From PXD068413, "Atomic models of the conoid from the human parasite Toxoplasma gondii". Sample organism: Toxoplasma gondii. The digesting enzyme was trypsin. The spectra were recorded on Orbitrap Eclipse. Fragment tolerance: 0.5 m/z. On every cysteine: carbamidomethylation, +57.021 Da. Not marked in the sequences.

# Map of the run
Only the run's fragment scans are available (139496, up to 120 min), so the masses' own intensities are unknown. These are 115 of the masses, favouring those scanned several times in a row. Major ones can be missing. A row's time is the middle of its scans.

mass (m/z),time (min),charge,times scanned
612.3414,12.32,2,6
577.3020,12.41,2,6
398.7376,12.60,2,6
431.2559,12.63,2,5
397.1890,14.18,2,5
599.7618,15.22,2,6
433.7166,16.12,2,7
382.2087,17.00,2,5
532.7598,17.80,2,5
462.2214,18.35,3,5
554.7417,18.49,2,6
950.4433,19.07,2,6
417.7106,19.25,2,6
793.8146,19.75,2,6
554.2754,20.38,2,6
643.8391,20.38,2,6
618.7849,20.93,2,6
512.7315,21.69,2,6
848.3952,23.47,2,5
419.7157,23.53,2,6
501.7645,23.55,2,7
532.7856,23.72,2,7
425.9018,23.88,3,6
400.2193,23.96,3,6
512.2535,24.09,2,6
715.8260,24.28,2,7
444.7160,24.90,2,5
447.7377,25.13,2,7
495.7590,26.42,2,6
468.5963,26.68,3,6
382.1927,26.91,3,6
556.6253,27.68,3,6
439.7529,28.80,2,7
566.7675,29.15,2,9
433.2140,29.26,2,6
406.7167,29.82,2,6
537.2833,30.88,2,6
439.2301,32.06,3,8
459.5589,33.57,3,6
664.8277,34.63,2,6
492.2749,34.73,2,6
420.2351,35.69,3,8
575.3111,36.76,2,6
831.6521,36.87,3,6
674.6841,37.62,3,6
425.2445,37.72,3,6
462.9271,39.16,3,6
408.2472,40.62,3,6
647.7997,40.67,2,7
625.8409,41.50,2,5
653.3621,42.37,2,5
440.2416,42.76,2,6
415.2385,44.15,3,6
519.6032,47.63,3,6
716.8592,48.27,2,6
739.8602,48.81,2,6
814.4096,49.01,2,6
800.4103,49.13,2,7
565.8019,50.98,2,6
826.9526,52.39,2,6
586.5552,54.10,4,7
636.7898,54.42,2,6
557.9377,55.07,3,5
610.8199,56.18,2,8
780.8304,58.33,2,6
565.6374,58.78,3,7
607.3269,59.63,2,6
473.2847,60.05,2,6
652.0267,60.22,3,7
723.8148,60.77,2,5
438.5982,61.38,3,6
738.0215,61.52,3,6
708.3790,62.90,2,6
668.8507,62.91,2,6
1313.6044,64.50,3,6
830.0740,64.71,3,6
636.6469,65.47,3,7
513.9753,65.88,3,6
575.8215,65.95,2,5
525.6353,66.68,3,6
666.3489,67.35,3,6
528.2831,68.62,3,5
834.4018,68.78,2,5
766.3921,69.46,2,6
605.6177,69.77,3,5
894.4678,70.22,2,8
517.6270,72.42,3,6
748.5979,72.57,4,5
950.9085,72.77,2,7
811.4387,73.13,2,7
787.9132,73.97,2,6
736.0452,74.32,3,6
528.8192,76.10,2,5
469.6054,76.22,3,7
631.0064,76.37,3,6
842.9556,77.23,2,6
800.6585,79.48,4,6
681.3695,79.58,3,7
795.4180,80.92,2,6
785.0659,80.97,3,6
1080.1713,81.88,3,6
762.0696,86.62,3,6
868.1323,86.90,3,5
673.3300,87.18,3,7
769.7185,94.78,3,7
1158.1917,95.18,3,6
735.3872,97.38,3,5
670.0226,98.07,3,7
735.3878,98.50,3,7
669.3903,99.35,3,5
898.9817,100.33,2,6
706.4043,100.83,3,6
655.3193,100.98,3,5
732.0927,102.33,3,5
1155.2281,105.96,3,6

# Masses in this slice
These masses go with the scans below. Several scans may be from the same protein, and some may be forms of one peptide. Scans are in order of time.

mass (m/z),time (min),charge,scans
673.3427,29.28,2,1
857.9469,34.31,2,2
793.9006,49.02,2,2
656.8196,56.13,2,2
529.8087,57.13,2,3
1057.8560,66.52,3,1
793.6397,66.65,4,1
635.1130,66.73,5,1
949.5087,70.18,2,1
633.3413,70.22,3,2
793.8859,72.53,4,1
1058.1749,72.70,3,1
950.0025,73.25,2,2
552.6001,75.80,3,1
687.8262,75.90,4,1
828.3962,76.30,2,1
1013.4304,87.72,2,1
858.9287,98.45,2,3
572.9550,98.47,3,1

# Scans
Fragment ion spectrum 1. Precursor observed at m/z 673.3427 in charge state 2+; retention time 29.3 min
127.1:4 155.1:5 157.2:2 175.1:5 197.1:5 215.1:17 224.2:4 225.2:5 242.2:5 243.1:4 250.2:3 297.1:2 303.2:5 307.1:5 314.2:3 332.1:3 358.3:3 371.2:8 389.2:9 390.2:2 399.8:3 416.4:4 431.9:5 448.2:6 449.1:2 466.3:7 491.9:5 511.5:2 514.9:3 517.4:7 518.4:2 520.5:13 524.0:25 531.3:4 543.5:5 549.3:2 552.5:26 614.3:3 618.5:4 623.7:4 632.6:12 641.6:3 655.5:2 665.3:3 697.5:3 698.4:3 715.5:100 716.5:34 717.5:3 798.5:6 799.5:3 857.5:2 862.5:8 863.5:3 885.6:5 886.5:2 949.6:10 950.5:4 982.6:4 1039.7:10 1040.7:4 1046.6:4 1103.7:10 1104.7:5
Peptide call: EIGPSM[Oxidation]PTTIQR (very high)
Interpreted peaks:
mz,ion
175.1,y1
303.2,y2
416.4,y3
517.4,y4
618.5,y5
715.5,y6
358.3,y6(2+)
862.5,y7
431.9,y7(2+)
949.6,y8
1046.6,y9
524.0,y9(2+)
1103.7,y10
552.5,y10(2+)
157.2,y1-18
697.5,y6-18
698.4,y6-17
225.2,b2-18
466.3,b5-18
215.1,a2
518.4,y4+i
716.5,y6+i
863.5,y7+i
950.5,y8+i
1104.7,y10+i

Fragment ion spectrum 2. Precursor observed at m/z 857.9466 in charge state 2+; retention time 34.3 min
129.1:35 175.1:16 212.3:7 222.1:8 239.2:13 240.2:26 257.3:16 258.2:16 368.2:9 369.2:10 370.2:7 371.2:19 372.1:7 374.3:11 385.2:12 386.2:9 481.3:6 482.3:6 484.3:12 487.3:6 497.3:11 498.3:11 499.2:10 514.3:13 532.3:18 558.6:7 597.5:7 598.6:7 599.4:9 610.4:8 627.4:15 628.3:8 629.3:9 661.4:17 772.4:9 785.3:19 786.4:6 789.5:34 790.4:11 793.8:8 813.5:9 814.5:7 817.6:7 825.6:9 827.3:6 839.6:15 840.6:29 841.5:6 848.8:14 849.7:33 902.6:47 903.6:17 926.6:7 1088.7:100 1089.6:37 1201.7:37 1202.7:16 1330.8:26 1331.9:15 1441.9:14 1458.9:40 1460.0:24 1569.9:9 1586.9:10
Peptide call: KQQEIWLQETQQR (very high)
Interpreted peaks:
mz,ion
175.1,y1
532.3,y4
661.4,y5
789.5,y6
902.6,y7
1088.7,y8
1201.7,y9
1330.8,y10
1458.9,y11
1586.9,y12
257.3,b2
385.2,b3
514.3,b4
627.4,b5
813.5,b6
926.6,b7
772.4,y6-17
1441.9,y11-17
1569.9,y12-17
239.2,b2-18
240.2,b2-17
368.2,b3-17
497.3,b4-17
610.4,b5-17
599.4,a5
628.3,b5+i
790.4,y6+i
903.6,y7+i
1089.6,y8+i
1202.7,y9+i
1331.9,y10+i
1460.0,y11+i

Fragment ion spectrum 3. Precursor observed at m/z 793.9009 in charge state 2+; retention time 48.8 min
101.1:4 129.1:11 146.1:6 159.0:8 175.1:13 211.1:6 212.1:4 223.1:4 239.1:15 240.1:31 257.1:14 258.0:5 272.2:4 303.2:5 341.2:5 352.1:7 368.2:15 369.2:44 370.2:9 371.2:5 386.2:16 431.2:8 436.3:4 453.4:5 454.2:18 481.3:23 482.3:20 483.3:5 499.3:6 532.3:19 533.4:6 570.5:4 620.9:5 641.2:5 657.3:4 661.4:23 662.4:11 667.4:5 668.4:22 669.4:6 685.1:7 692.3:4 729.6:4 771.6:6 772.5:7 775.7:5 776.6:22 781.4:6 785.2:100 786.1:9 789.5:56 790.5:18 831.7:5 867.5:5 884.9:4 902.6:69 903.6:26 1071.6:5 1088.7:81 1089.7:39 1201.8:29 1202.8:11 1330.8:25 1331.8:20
Compared with scan 2, this peptide measures about 128.09 Da lighter. Shared peaks include that scan's y1, y4, y5, y6, y7, y8, y9 and y10. Moved by the same mass: scan 2's b3 to 257.1 (b2 here), b4 to 386.2 (b3 here), b5 to 499.3 (b4 here).
Peptide call: QQEIWLQETQQR (very high)
Interpreted peaks:
mz,ion
175.1,y1
303.2,y2
431.2,y3
532.3,y4
661.4,y5
789.5,y6
902.6,y7
1088.7,y8
1201.8,y9
1330.8,y10
257.1,b2
386.2,b3
499.3,b4
771.6,y6-18
772.5,y6-17
1071.6,y8-17
239.1,b2-18
240.1,b2-17
368.2,b3-18
369.2,b3-17
481.3,b4-18
667.4,b5-18
668.4,b5-17
781.4,b6-17
101.1,a1
657.3,a5
785.2,p-18(2+)
159.0,Imm-W
370.2,b3-17+i
533.4,y4+i
662.4,y5+i
669.4,b5-17+i
790.5,y6+i
903.6,y7+i
1089.7,y8+i
1202.8,y9+i
1331.8,y10+i

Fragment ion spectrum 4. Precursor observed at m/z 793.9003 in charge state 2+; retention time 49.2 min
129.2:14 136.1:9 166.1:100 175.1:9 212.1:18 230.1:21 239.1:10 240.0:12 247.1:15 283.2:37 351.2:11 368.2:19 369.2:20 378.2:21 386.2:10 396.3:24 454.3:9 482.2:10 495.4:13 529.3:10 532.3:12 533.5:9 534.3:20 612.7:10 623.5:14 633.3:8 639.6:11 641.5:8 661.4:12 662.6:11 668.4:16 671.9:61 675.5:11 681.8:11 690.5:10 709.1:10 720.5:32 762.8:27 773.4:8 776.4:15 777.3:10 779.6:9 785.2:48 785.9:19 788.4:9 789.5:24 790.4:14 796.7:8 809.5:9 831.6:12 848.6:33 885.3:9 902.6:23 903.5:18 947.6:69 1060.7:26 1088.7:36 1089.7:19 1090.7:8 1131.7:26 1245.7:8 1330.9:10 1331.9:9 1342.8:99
Same precursor as scan 3 and at about the same time. Shared peaks include scan 3's b3, y1, y4, y5, y6, y7, y8 and y10.
Peptide call: QQEIWLQETQQR (very high)
Interpreted peaks:
mz,ion
175.1,y1
532.3,y4
661.4,y5
789.5,y6
902.6,y7
1088.7,y8
1330.9,y10
386.2,b3
239.1,b2-18
240.0,b2-17
368.2,b3-18
369.2,b3-17
482.2,b4-17
668.4,b5-17
785.2,p-18(2+)
790.4,y6+i
1089.7,y8+i
1331.9,y10+i

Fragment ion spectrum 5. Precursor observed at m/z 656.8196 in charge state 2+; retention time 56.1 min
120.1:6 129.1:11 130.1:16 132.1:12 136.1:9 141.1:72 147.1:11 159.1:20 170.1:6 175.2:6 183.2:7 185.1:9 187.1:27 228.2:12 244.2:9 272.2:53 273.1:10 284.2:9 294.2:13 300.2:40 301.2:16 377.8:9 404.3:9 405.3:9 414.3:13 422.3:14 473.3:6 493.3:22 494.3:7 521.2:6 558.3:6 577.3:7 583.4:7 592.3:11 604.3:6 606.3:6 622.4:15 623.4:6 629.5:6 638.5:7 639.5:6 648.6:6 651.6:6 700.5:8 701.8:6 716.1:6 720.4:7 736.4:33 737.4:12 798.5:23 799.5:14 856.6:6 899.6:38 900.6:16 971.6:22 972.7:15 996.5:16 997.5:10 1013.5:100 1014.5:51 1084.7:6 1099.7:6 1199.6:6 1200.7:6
Peptide call: LWNYNEAQFK (very high)
Interpreted peaks:
mz,ion
147.1,y1
294.2,y2
422.3,y3
493.3,y4
622.4,y5
736.4,y6
899.6,y7
1013.5,y8
1199.6,y9
300.2,b2
414.3,b3
577.3,b4
129.1,y1-18
130.1,y1-17
404.3,y3-18
405.3,y3-17
996.5,y8-17
272.2,a2
120.1,Imm-F
136.1,Imm-Y
159.1,Imm-W
494.3,y4+i
623.4,y5+i
737.4,y6+i
900.6,y7+i
997.5,y8-17+i
1014.5,y8+i

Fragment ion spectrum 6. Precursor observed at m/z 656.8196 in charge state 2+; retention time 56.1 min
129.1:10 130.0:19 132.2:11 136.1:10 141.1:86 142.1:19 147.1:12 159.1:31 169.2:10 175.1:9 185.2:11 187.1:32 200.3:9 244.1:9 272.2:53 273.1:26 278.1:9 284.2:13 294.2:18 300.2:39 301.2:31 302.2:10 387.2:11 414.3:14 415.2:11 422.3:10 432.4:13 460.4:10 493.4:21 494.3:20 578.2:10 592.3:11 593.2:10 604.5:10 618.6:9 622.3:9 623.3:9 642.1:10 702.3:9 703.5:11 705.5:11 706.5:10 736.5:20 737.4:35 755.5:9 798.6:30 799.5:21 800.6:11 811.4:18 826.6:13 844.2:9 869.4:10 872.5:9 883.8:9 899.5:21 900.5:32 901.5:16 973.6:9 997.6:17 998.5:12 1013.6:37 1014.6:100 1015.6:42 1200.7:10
The same precursor as scan 5 and at about the same time. Recurring here: scan 5's y1, y2, y3, y4, y5, y6, y7 and y8.
Peptide call: LWNYNEAQFK (very high)
Interpreted peaks:
mz,ion
147.1,y1
294.2,y2
422.3,y3
493.4,y4
622.3,y5
736.5,y6
899.5,y7
1013.6,y8
300.2,b2
414.3,b3
272.2,a2
136.1,Imm-Y
159.1,Imm-W

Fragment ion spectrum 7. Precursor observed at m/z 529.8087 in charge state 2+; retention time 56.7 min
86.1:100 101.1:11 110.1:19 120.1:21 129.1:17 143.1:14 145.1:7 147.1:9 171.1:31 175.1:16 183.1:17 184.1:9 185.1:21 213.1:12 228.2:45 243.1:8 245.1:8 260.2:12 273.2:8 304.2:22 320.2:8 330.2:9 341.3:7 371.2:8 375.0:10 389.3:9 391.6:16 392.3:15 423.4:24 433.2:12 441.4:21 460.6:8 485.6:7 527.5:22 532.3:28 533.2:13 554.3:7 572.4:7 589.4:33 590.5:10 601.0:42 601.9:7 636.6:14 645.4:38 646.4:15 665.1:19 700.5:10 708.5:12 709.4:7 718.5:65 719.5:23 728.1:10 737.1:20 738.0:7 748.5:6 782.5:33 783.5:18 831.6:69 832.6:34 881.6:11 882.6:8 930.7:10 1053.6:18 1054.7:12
Peptide call: GAVLESIELK (very high)
Interpreted peaks:
mz,ion
147.1,y1
260.2,y2
389.3,y3
589.4,y5
718.5,y6
831.6,y7
930.7,y8
129.1,b2
228.2,b3
341.3,b4
371.2,y3-18
572.4,y5-17
700.5,y6-18
101.1,a2
86.1,Imm-L/I
590.5,y5+i
719.5,y6+i
832.6,y7+i

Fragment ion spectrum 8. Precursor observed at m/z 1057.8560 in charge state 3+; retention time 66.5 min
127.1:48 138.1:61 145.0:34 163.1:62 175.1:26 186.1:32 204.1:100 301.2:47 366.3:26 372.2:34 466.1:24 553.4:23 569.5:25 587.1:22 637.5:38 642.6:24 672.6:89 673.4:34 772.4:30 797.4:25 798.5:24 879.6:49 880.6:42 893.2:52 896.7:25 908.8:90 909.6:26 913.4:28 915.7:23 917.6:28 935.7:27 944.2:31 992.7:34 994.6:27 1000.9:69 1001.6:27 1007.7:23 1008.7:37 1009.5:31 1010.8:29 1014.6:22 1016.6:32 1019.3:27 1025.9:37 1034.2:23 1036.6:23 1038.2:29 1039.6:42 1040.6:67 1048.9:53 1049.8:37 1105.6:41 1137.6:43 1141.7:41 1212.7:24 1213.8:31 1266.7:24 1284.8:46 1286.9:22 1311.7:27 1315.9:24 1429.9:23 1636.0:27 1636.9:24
Peptide call: NGRPHFAVPEPAALSGAGASFPCAHPGGWQK (low) or APFSADTVHGSTLPGPSQTTSTLSEETVAPGK via the M+1 peak (very low)
Interpreted peaks under the best match:
mz,ion
672.6,y6
1040.6,y9
1137.6,y10
569.5,y10(2+)
1284.8,y11
1034.2,y21(2+)
879.6,b8
1105.6,b10
553.4,b10(2+)
637.5,b12(2+)
1266.7,y11-18
935.7,b20-18(2+)
1429.9,a14
673.4,y6+i

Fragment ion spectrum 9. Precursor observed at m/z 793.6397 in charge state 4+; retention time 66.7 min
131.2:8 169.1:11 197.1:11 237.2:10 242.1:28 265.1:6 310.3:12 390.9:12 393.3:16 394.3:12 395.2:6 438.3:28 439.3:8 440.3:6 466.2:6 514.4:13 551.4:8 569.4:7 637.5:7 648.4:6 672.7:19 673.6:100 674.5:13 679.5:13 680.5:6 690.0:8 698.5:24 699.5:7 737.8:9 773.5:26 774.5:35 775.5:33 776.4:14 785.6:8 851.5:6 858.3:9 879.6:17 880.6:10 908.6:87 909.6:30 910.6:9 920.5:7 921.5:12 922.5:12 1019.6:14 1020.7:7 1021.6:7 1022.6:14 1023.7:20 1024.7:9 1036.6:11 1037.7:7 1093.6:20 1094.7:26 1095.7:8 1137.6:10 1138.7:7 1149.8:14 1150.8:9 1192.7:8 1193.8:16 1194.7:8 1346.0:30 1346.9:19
Peptide call: NGRPHFAVPEPAALSGAGASFPCAHPGGWQK (high)
Interpreted peaks:
mz,ion
1137.6,y10
569.4,y10(2+)
858.3,y17(2+)
690.0,y21(3+)
390.9,b7(2+)
879.6,b8
637.5,b12(2+)
310.3,b3-18
851.5,a8
1138.7,y10+i

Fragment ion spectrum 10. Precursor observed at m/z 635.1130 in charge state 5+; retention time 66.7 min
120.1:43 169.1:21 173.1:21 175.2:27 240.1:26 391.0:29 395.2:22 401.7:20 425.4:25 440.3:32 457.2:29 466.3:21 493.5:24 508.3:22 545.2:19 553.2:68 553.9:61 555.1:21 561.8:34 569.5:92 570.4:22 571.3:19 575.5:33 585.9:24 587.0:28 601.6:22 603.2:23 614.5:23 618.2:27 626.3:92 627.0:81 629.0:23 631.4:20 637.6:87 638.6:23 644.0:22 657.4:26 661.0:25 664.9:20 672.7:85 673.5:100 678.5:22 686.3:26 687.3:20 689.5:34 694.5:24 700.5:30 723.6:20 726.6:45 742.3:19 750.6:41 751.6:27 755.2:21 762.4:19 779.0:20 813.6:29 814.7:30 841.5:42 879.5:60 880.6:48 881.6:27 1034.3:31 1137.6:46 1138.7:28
Same neutral mass as scan 9, at another charge and at about the same time. Recurring here: scan 9's b7(2+), b8, b12(2+), y10 and y10(2+).
Peptide call: NGRPHFAVPEPAALSGAGASFPCAHPGGWQK (high)
Interpreted peaks:
mz,ion
575.5,y5
880.6,y8
1137.6,y10
569.5,y10(2+)
750.6,y14(2+)
814.7,y16(2+)
1034.3,y21(2+)
425.4,b4
391.0,b7(2+)
879.5,b8
440.3,b8(2+)
637.6,b12(2+)
762.4,b7-18
120.1,Imm-F
881.6,y8+i
1138.7,y10+i

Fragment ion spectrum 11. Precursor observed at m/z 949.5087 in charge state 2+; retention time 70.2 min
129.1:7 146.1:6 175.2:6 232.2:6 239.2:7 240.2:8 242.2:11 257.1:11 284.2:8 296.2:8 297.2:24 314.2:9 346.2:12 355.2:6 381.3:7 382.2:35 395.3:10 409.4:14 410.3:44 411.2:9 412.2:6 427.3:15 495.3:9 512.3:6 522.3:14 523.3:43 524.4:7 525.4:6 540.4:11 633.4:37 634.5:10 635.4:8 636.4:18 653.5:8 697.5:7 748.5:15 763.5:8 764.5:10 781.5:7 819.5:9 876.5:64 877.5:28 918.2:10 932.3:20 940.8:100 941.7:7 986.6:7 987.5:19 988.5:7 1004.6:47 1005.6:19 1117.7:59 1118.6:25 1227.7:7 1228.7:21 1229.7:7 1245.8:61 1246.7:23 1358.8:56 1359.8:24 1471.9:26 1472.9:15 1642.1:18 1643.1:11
Peptide call: QQGLLLQLQGADSTVNGR (very high)
Interpreted peaks:
mz,ion
175.2,y1
232.2,y2
346.2,y3
633.4,y6
748.5,y7
819.5,y8
876.5,y9
1004.6,y10
1117.7,y11
1245.8,y12
1358.8,y13
1471.9,y14
1642.1,y16
257.1,b2
314.2,b3
427.3,b4
540.4,b5
653.5,b6
781.5,b7
986.6,y10-18
987.5,y10-17
1227.7,y12-18
1228.7,y12-17
239.2,b2-18
240.2,b2-17
296.2,b3-18
297.2,b3-17
409.4,b4-18
410.3,b4-17
522.3,b5-18
523.3,b5-17
636.4,b6-17
763.5,b7-18
764.5,b7-17
512.3,a5
940.8,p-18(2+)
411.2,b4-17+i
524.4,b5-17+i
634.5,y6+i
988.5,y10-17+i
1005.6,y10+i
1118.6,y11+i
1229.7,y12-17+i
1246.7,y12+i
1359.8,y13+i
1472.9,y14+i
1643.1,y16+i

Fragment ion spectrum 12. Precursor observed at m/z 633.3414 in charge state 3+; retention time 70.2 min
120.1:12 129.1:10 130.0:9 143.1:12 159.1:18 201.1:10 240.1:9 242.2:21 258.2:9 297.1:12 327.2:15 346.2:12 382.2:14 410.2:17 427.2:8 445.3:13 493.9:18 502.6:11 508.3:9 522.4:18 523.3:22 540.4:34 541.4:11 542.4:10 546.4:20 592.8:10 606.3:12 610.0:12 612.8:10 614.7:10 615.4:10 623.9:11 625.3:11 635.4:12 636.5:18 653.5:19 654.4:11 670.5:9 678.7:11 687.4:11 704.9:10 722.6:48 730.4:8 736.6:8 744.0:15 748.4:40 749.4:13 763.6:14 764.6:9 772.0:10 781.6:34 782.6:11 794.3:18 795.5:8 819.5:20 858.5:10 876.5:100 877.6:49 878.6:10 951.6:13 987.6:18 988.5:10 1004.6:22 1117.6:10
The same neutral mass as scan 11, in a different charge state and at about the same time. Recurring here: scan 11's b6, b7, y3, y7, y8, y9, y10 and y11.
Peptide call: QQGLLLQLQGADSTVNGR (very high)
Interpreted peaks:
mz,ion
346.2,y3
445.3,y4
546.4,y5
748.4,y7
819.5,y8
876.5,y9
1004.6,y10
1117.6,y11
736.6,y14(2+)
427.2,b4
653.5,b6
781.6,b7
615.4,y6-18
730.4,y7-18
987.6,y10-17
522.4,b5-18
523.3,b5-17
636.5,b6-17
540.4,b5 or b10(2+)
654.4,b6+i
749.4,y7+i
782.6,b7+i
877.6,y9+i
988.5,y10-17+i

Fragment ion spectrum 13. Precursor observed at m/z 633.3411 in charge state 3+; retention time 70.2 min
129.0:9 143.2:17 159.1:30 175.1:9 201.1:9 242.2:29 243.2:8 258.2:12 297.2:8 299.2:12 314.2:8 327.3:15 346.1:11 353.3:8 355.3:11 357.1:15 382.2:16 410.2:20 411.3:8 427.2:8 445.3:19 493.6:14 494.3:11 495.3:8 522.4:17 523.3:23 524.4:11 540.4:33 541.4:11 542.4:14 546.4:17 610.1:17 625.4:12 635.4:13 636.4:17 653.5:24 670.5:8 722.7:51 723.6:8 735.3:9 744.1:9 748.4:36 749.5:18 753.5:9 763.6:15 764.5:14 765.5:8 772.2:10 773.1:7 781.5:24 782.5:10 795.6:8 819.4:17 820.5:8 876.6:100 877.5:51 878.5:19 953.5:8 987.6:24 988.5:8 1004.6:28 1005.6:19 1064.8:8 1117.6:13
Same precursor as scan 12 and at about the same time. Shared peaks include scan 12's b7, y3, y4, y5, y7, y8, y10 and y11.
Peptide call: QQGLLLQLQGADSTVNGR (very high)
Interpreted peaks:
mz,ion
175.1,y1
346.1,y3
445.3,y4
546.4,y5
748.4,y7
819.4,y8
1004.6,y10
1117.6,y11
314.2,b3
653.5,b6
781.5,b7
522.4,b5-18
523.3,b5-17
636.4,b6-17
763.6,b7-18
625.4,a6
753.5,a7
410.2,b4-17 or y8(2+)
427.2,b4 or y4-18
540.4,b5 or b10(2+)
876.6,y9 or b8-18
524.4,b5-17+i
749.5,y7+i
782.5,b7+i
820.5,y8+i
1005.6,y10+i

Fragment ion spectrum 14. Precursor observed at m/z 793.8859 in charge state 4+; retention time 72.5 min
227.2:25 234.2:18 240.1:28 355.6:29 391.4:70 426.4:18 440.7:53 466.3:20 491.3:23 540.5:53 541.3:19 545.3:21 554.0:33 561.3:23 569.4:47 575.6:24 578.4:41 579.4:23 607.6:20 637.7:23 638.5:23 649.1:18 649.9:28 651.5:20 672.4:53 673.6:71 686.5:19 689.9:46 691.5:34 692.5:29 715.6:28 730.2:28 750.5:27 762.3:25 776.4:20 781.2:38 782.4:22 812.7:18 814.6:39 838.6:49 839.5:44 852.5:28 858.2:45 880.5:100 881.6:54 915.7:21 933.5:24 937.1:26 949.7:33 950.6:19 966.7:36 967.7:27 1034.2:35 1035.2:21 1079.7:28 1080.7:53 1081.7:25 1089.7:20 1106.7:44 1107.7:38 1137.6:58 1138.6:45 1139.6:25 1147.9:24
Compared with scan 9, the neutral mass is about 0.98 Da heavier. The peaks in common include scan 9's b7(2+), y10, y10(2+), y17(2+) and y21(3+).
Peptide call: N[Deamidated]GRPHFAVPEPAALSGAGASFPCAHPGGWQK (high)
Interpreted peaks:
mz,ion
672.4,y6
1137.6,y10
569.4,y10(2+)
686.5,y12(2+)
750.5,y14(2+)
814.6,y16(2+)
858.2,y17(2+)
1034.2,y21(2+)
689.9,y21(3+)
426.4,b4
391.4,b7(2+)
1106.7,b10
554.0,b10(2+)
673.6,b13(2+)
730.2,b14(2+)
545.3,b5-18
852.5,a8
440.7,b8(2+) or y8(2+)
880.5,y8 or b8
1089.7,y22-18(2+) or b10-17
1107.7,b10+i
1138.6,y10+i

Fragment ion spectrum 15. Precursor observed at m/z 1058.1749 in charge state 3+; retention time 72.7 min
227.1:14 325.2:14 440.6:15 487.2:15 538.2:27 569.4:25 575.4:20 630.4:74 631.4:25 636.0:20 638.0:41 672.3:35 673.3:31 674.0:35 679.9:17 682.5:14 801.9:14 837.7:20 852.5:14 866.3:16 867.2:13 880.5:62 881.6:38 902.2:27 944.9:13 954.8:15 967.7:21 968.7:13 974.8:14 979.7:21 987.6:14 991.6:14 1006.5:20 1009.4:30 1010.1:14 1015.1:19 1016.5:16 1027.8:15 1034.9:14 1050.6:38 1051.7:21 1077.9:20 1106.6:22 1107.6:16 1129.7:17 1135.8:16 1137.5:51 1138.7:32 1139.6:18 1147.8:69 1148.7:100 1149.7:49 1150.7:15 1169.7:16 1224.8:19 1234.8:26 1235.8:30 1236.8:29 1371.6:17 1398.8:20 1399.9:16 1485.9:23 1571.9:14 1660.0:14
Same neutral mass as scan 14, at another charge and at about the same time. Shared peaks include that scan's b10, y6, y10 and y10(2+).
Peptide call: N[Deamidated]GRPHFAVPEPAALSGAGASFPCAHPGGWQK (low)
Interpreted peaks:
mz,ion
575.4,y5
672.3,y6
1137.5,y10
569.4,y10(2+)
1371.6,y12
1106.6,b10
638.0,b12(2+)
801.9,b16(2+)
837.7,b17(2+)
866.3,b18(2+)
944.9,b20(2+)
630.4,b20(3+)
852.5,a8
880.5,y8 or b8
1107.6,b10+i

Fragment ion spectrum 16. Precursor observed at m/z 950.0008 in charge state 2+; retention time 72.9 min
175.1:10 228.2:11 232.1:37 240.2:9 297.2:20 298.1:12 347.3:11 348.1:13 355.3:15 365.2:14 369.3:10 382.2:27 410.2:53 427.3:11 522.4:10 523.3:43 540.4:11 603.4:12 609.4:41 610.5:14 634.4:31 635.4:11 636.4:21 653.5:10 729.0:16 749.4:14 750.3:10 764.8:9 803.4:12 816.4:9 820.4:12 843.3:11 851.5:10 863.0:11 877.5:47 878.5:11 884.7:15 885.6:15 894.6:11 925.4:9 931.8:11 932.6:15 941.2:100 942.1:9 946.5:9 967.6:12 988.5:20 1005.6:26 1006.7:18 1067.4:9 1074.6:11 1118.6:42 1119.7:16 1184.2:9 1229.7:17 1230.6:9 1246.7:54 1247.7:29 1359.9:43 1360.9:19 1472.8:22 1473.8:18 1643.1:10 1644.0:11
Against scan 11, the neutral mass is about 0.98 Da heavier. The peaks in common include scan 11's b4, b5, b6, y1 and y2.
Peptide call: QQGLLLQLQGADSTVN[Deamidated]GR (very high)
Interpreted peaks:
mz,ion
175.1,y1
232.1,y2
347.3,y3
634.4,y6
749.4,y7
820.4,y8
877.5,y9
1005.6,y10
1118.6,y11
1246.7,y12
1359.9,y13
1472.8,y14
1643.1,y16
427.3,b4
540.4,b5
653.5,b6
894.6,b8
803.4,y8-17
988.5,y10-17
240.2,b2-17
297.2,b3-17
410.2,b4-17
522.4,b5-18
523.3,b5-17
636.4,b6-17
941.2,p-18(2+)
878.5,y9+i
1006.7,y10+i
1119.7,y11+i
1360.9,y13+i
1473.8,y14+i
1644.0,y16+i

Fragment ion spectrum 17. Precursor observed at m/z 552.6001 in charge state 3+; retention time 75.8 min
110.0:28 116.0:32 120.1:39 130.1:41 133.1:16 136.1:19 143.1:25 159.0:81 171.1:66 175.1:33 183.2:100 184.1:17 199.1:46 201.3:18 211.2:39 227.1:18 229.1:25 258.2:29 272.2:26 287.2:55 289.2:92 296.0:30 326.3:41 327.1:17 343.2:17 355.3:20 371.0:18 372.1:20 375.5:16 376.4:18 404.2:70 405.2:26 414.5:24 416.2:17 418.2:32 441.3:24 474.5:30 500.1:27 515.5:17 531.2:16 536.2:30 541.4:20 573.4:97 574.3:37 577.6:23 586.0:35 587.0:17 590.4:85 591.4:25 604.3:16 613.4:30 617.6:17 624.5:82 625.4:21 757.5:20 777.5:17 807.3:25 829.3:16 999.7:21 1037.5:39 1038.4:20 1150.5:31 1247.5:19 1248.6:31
Peptide call: VVPIPLDDGCWDGGR (very high)
Interpreted peaks:
mz,ion
175.1,y1
289.2,y3
590.4,y5
807.3,y7
1037.5,y9
1150.5,y10
1247.5,y11
624.5,y11(2+)
199.1,b2
272.2,y3-17
416.2,b8-18(2+)
171.1,a2
404.2,y4 or y7(2+)
159.0,Imm-W
591.4,y5+i
1038.4,y9+i

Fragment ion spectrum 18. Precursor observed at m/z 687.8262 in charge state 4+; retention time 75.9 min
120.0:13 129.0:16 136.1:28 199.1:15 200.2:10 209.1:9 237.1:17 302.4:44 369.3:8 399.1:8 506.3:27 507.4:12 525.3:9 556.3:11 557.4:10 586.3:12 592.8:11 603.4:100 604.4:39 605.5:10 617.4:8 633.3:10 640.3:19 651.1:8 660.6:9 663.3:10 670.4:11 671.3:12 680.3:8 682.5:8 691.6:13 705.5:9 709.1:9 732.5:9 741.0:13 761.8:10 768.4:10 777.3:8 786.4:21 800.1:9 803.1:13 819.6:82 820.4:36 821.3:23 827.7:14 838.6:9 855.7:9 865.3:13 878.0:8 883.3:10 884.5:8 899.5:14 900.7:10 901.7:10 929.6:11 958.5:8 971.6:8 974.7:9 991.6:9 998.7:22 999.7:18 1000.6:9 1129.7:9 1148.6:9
Peptide call: HVGFDDDLVKGPEIDYESEPPSFR (very high)
Interpreted peaks:
mz,ion
506.3,y4
603.4,y5
302.4,y5(2+)
732.5,y6
670.4,y11(2+)
617.4,y16(3+)
556.3,b5
671.3,b6
786.4,b7
899.5,b8
998.7,b9
705.5,b13(2+)
768.4,b7-18
819.6,b15(2+) or y7
120.0,Imm-F
136.1,Imm-Y
507.4,y4+i
604.4,y5+i
900.7,b8+i

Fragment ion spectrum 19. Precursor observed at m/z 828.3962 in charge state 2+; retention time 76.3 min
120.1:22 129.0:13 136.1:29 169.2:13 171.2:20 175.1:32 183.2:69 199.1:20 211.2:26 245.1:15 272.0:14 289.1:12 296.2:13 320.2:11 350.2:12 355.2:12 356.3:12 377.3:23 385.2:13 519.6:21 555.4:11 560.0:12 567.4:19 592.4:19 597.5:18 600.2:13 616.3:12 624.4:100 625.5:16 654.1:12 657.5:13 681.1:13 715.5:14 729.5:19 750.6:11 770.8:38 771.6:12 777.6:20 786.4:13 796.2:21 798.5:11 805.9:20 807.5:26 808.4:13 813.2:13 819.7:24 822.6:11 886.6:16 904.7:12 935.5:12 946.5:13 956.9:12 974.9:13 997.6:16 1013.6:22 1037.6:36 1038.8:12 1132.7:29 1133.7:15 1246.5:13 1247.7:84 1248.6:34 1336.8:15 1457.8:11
Same neutral mass as scan 17, at another charge. The peaks in common include scan 17's b2, y1, y3, y7, y9, y11 and y11(2+).
Peptide call: VVPIPLDDGCWDGGR (very high)
Interpreted peaks:
mz,ion
175.1,y1
289.1,y3
750.6,y6
807.5,y7
1037.6,y9
519.6,y9(2+)
1247.7,y11
624.4,y11(2+)
681.1,y12(2+)
1457.8,y13
729.5,y13(2+)
199.1,b2
296.2,b3
1132.7,y10-18
171.2,a2
819.7,p-18(2+)
808.4,y7+i
1133.7,y10-18+i
1248.6,y11+i

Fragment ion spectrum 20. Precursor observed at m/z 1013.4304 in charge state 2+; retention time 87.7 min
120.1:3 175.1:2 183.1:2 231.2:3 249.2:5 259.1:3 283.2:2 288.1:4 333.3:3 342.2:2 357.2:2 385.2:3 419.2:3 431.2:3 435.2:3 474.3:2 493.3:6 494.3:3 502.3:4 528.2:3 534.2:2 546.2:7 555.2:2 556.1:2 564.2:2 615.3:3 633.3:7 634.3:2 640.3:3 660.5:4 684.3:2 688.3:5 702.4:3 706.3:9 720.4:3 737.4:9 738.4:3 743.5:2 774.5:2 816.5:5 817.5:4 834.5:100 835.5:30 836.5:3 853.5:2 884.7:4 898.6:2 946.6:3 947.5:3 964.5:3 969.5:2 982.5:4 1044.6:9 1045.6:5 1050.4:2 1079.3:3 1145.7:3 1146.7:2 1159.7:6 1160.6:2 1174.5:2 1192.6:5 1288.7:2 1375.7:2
Peptide call: EFGDDSSEDPIPPFCWK (very high)
Interpreted peaks:
mz,ion
333.3,y2
493.3,y3
640.3,y4
737.4,y5
834.5,y6
947.5,y7
1044.6,y8
1159.7,y9
1288.7,y10
1375.7,y11
564.2,b5
982.5,b9
1192.6,b11
816.5,y6-18
259.1,b2-18
431.2,b4-18
546.2,b5-18
633.3,b6-18
964.5,b9-18
1174.5,b11-18
249.2,a2
835.5,y6+i
1045.6,y8+i
1160.6,y9+i

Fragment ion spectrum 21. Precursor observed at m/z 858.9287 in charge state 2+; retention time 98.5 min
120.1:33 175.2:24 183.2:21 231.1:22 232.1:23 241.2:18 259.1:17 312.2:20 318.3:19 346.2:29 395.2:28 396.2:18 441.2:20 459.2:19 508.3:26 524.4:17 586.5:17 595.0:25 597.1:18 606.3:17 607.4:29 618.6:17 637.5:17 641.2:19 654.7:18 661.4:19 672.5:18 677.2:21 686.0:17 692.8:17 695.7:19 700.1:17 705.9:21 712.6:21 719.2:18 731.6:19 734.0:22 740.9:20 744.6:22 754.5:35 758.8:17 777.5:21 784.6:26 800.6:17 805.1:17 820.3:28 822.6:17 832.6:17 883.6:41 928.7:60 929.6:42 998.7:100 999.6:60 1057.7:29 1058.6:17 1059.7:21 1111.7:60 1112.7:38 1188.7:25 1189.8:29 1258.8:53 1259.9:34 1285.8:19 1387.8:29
Peptide call: LSEEFIDEFVLYGR (very high)
Interpreted peaks:
mz,ion
175.2,y1
232.1,y2
395.2,y3
508.3,y4
607.4,y5
754.5,y6
883.6,y7
998.7,y8
1111.7,y9
1258.8,y10
1387.8,y11
459.2,b4
606.3,b5
719.2,b6
183.2,b2-18
312.2,b3-18
441.2,b4-18
120.1,Imm-F
999.6,y8+i
1112.7,y9+i
1259.9,y10+i

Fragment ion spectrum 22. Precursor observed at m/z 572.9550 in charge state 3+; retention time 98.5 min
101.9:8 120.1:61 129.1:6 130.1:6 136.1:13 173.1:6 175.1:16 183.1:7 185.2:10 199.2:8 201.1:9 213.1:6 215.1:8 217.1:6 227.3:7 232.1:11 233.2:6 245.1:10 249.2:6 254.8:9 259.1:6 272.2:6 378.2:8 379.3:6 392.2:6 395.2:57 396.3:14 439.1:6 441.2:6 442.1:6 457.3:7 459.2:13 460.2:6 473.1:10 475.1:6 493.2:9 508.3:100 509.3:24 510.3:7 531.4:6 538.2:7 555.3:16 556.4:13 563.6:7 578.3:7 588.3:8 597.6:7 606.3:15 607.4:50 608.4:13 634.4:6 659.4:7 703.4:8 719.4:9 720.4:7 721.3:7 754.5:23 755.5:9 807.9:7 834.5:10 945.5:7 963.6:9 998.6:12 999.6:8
Same neutral mass as scan 21, at another charge and at about the same time. Recurring here: that scan's b6, y1, y2, y3, y4, y5, y6 and y8.
Peptide call: LSEEFIDEFVLYGR (very high)
Interpreted peaks:
mz,ion
175.1,y1
232.1,y2
395.2,y3
508.3,y4
254.8,y4(2+)
607.4,y5
754.5,y6
998.6,y8
201.1,b2
459.2,b4
606.3,b5
719.4,b6
834.5,b7
963.6,b8
215.1,y2-17
183.1,b2-18
441.2,b4-18
588.3,b5-18
945.5,b8-18
578.3,a5
120.1,Imm-F
136.1,Imm-Y
396.3,y3+i
509.3,y4+i
608.4,y5+i
755.5,y6+i
999.6,y8+i

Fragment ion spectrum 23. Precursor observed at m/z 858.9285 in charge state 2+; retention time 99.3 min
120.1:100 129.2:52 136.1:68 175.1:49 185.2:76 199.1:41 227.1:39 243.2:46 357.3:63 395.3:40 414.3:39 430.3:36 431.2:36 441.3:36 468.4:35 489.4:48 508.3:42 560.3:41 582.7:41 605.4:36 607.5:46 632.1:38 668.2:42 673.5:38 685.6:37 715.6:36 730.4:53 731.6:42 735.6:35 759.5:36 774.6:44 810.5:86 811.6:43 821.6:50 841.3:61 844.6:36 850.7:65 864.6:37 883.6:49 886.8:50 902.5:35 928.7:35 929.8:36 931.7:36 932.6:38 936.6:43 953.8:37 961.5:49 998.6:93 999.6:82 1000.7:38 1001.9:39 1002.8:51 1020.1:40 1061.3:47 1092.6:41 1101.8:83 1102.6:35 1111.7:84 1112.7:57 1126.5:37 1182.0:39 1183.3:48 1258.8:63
The same precursor as scan 21. The peaks in common include scan 21's y1, y3, y4, y5, y7, y8, y9 and y10.
Peptide call: LSEEFIDEFVLYGR (very high)
Interpreted peaks:
mz,ion
175.1,y1
395.3,y3
508.3,y4
607.5,y5
883.6,y7
998.6,y8
1111.7,y9
1258.8,y10
441.3,b4-18
120.1,Imm-F
136.1,Imm-Y
1112.7,y9+i

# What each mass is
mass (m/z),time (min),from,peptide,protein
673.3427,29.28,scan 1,EIGPSM[Oxidation]PTTIQR,Uncharacterized protein (A0A7J6K0N4)
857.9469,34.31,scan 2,KQQEIWLQETQQR,Uncharacterized protein (A0A7J6K0N4)
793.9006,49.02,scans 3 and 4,QQEIWLQETQQR,Uncharacterized protein (A0A7J6K0N4)
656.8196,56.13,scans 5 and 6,LWNYNEAQFK,Uncharacterized protein (A0A7J6K0N4)
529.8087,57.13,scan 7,GAVLESIELK,Uncharacterized protein (A0A7J6K0N4)
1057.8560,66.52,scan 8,NGRPHFAVPEPAALSGAGASFPCAHPGGWQK (only a guess),"Uncharacterized protein (A0A7J6K0N4), if the peptide is right"
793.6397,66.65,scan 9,NGRPHFAVPEPAALSGAGASFPCAHPGGWQK,Uncharacterized protein (A0A7J6K0N4)
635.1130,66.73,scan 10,NGRPHFAVPEPAALSGAGASFPCAHPGGWQK,Uncharacterized protein (A0A7J6K0N4)
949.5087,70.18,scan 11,QQGLLLQLQGADSTVNGR,Uncharacterized protein (A0A7J6K0N4)
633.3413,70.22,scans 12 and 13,QQGLLLQLQGADSTVNGR,Uncharacterized protein (A0A7J6K0N4)
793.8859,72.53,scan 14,N[Deamidated]GRPHFAVPEPAALSGAGASFPCAHPGGWQK,Uncharacterized protein (A0A7J6K0N4)
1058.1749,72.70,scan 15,N[Deamidated]GRPHFAVPEPAALSGAGASFPCAHPGGWQK (uncertain),"Uncharacterized protein (A0A7J6K0N4), if the peptide is right"
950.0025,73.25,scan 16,QQGLLLQLQGADSTVN[Deamidated]GR,Uncharacterized protein (A0A7J6K0N4)
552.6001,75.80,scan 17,VVPIPLDDGCWDGGR,Uncharacterized protein (A0A7J6K0N4)
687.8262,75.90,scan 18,HVGFDDDLVKGPEIDYESEPPSFR,Uncharacterized protein (A0A7J6K0N4)
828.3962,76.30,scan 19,VVPIPLDDGCWDGGR,Uncharacterized protein (A0A7J6K0N4)
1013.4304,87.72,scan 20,EFGDDSSEDPIPPFCWK,Uncharacterized protein (A0A7J6K0N4)
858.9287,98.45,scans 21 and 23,LSEEFIDEFVLYGR,Uncharacterized protein (A0A7J6K0N4)
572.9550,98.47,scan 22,LSEEFIDEFVLYGR,Uncharacterized protein (A0A7J6K0N4)

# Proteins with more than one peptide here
- Scans 1, 2, 3, 4, 5, 6, 7, 9, 10, 11, 12, 13, 14, 16, 17, 18, 19, 20, 21, 22 and 23: 11 peptides of Uncharacterized protein (TGRH88_044350, A0A7J6K0N4). These scans cover residues 1137-1149, 1157-1187, 1189-1212, 1221-1230, 1306-1332, 1354-1370, 1375-1384 and 1388-1419 of its 1678 residues. Scans 8 and 15 may belong here too.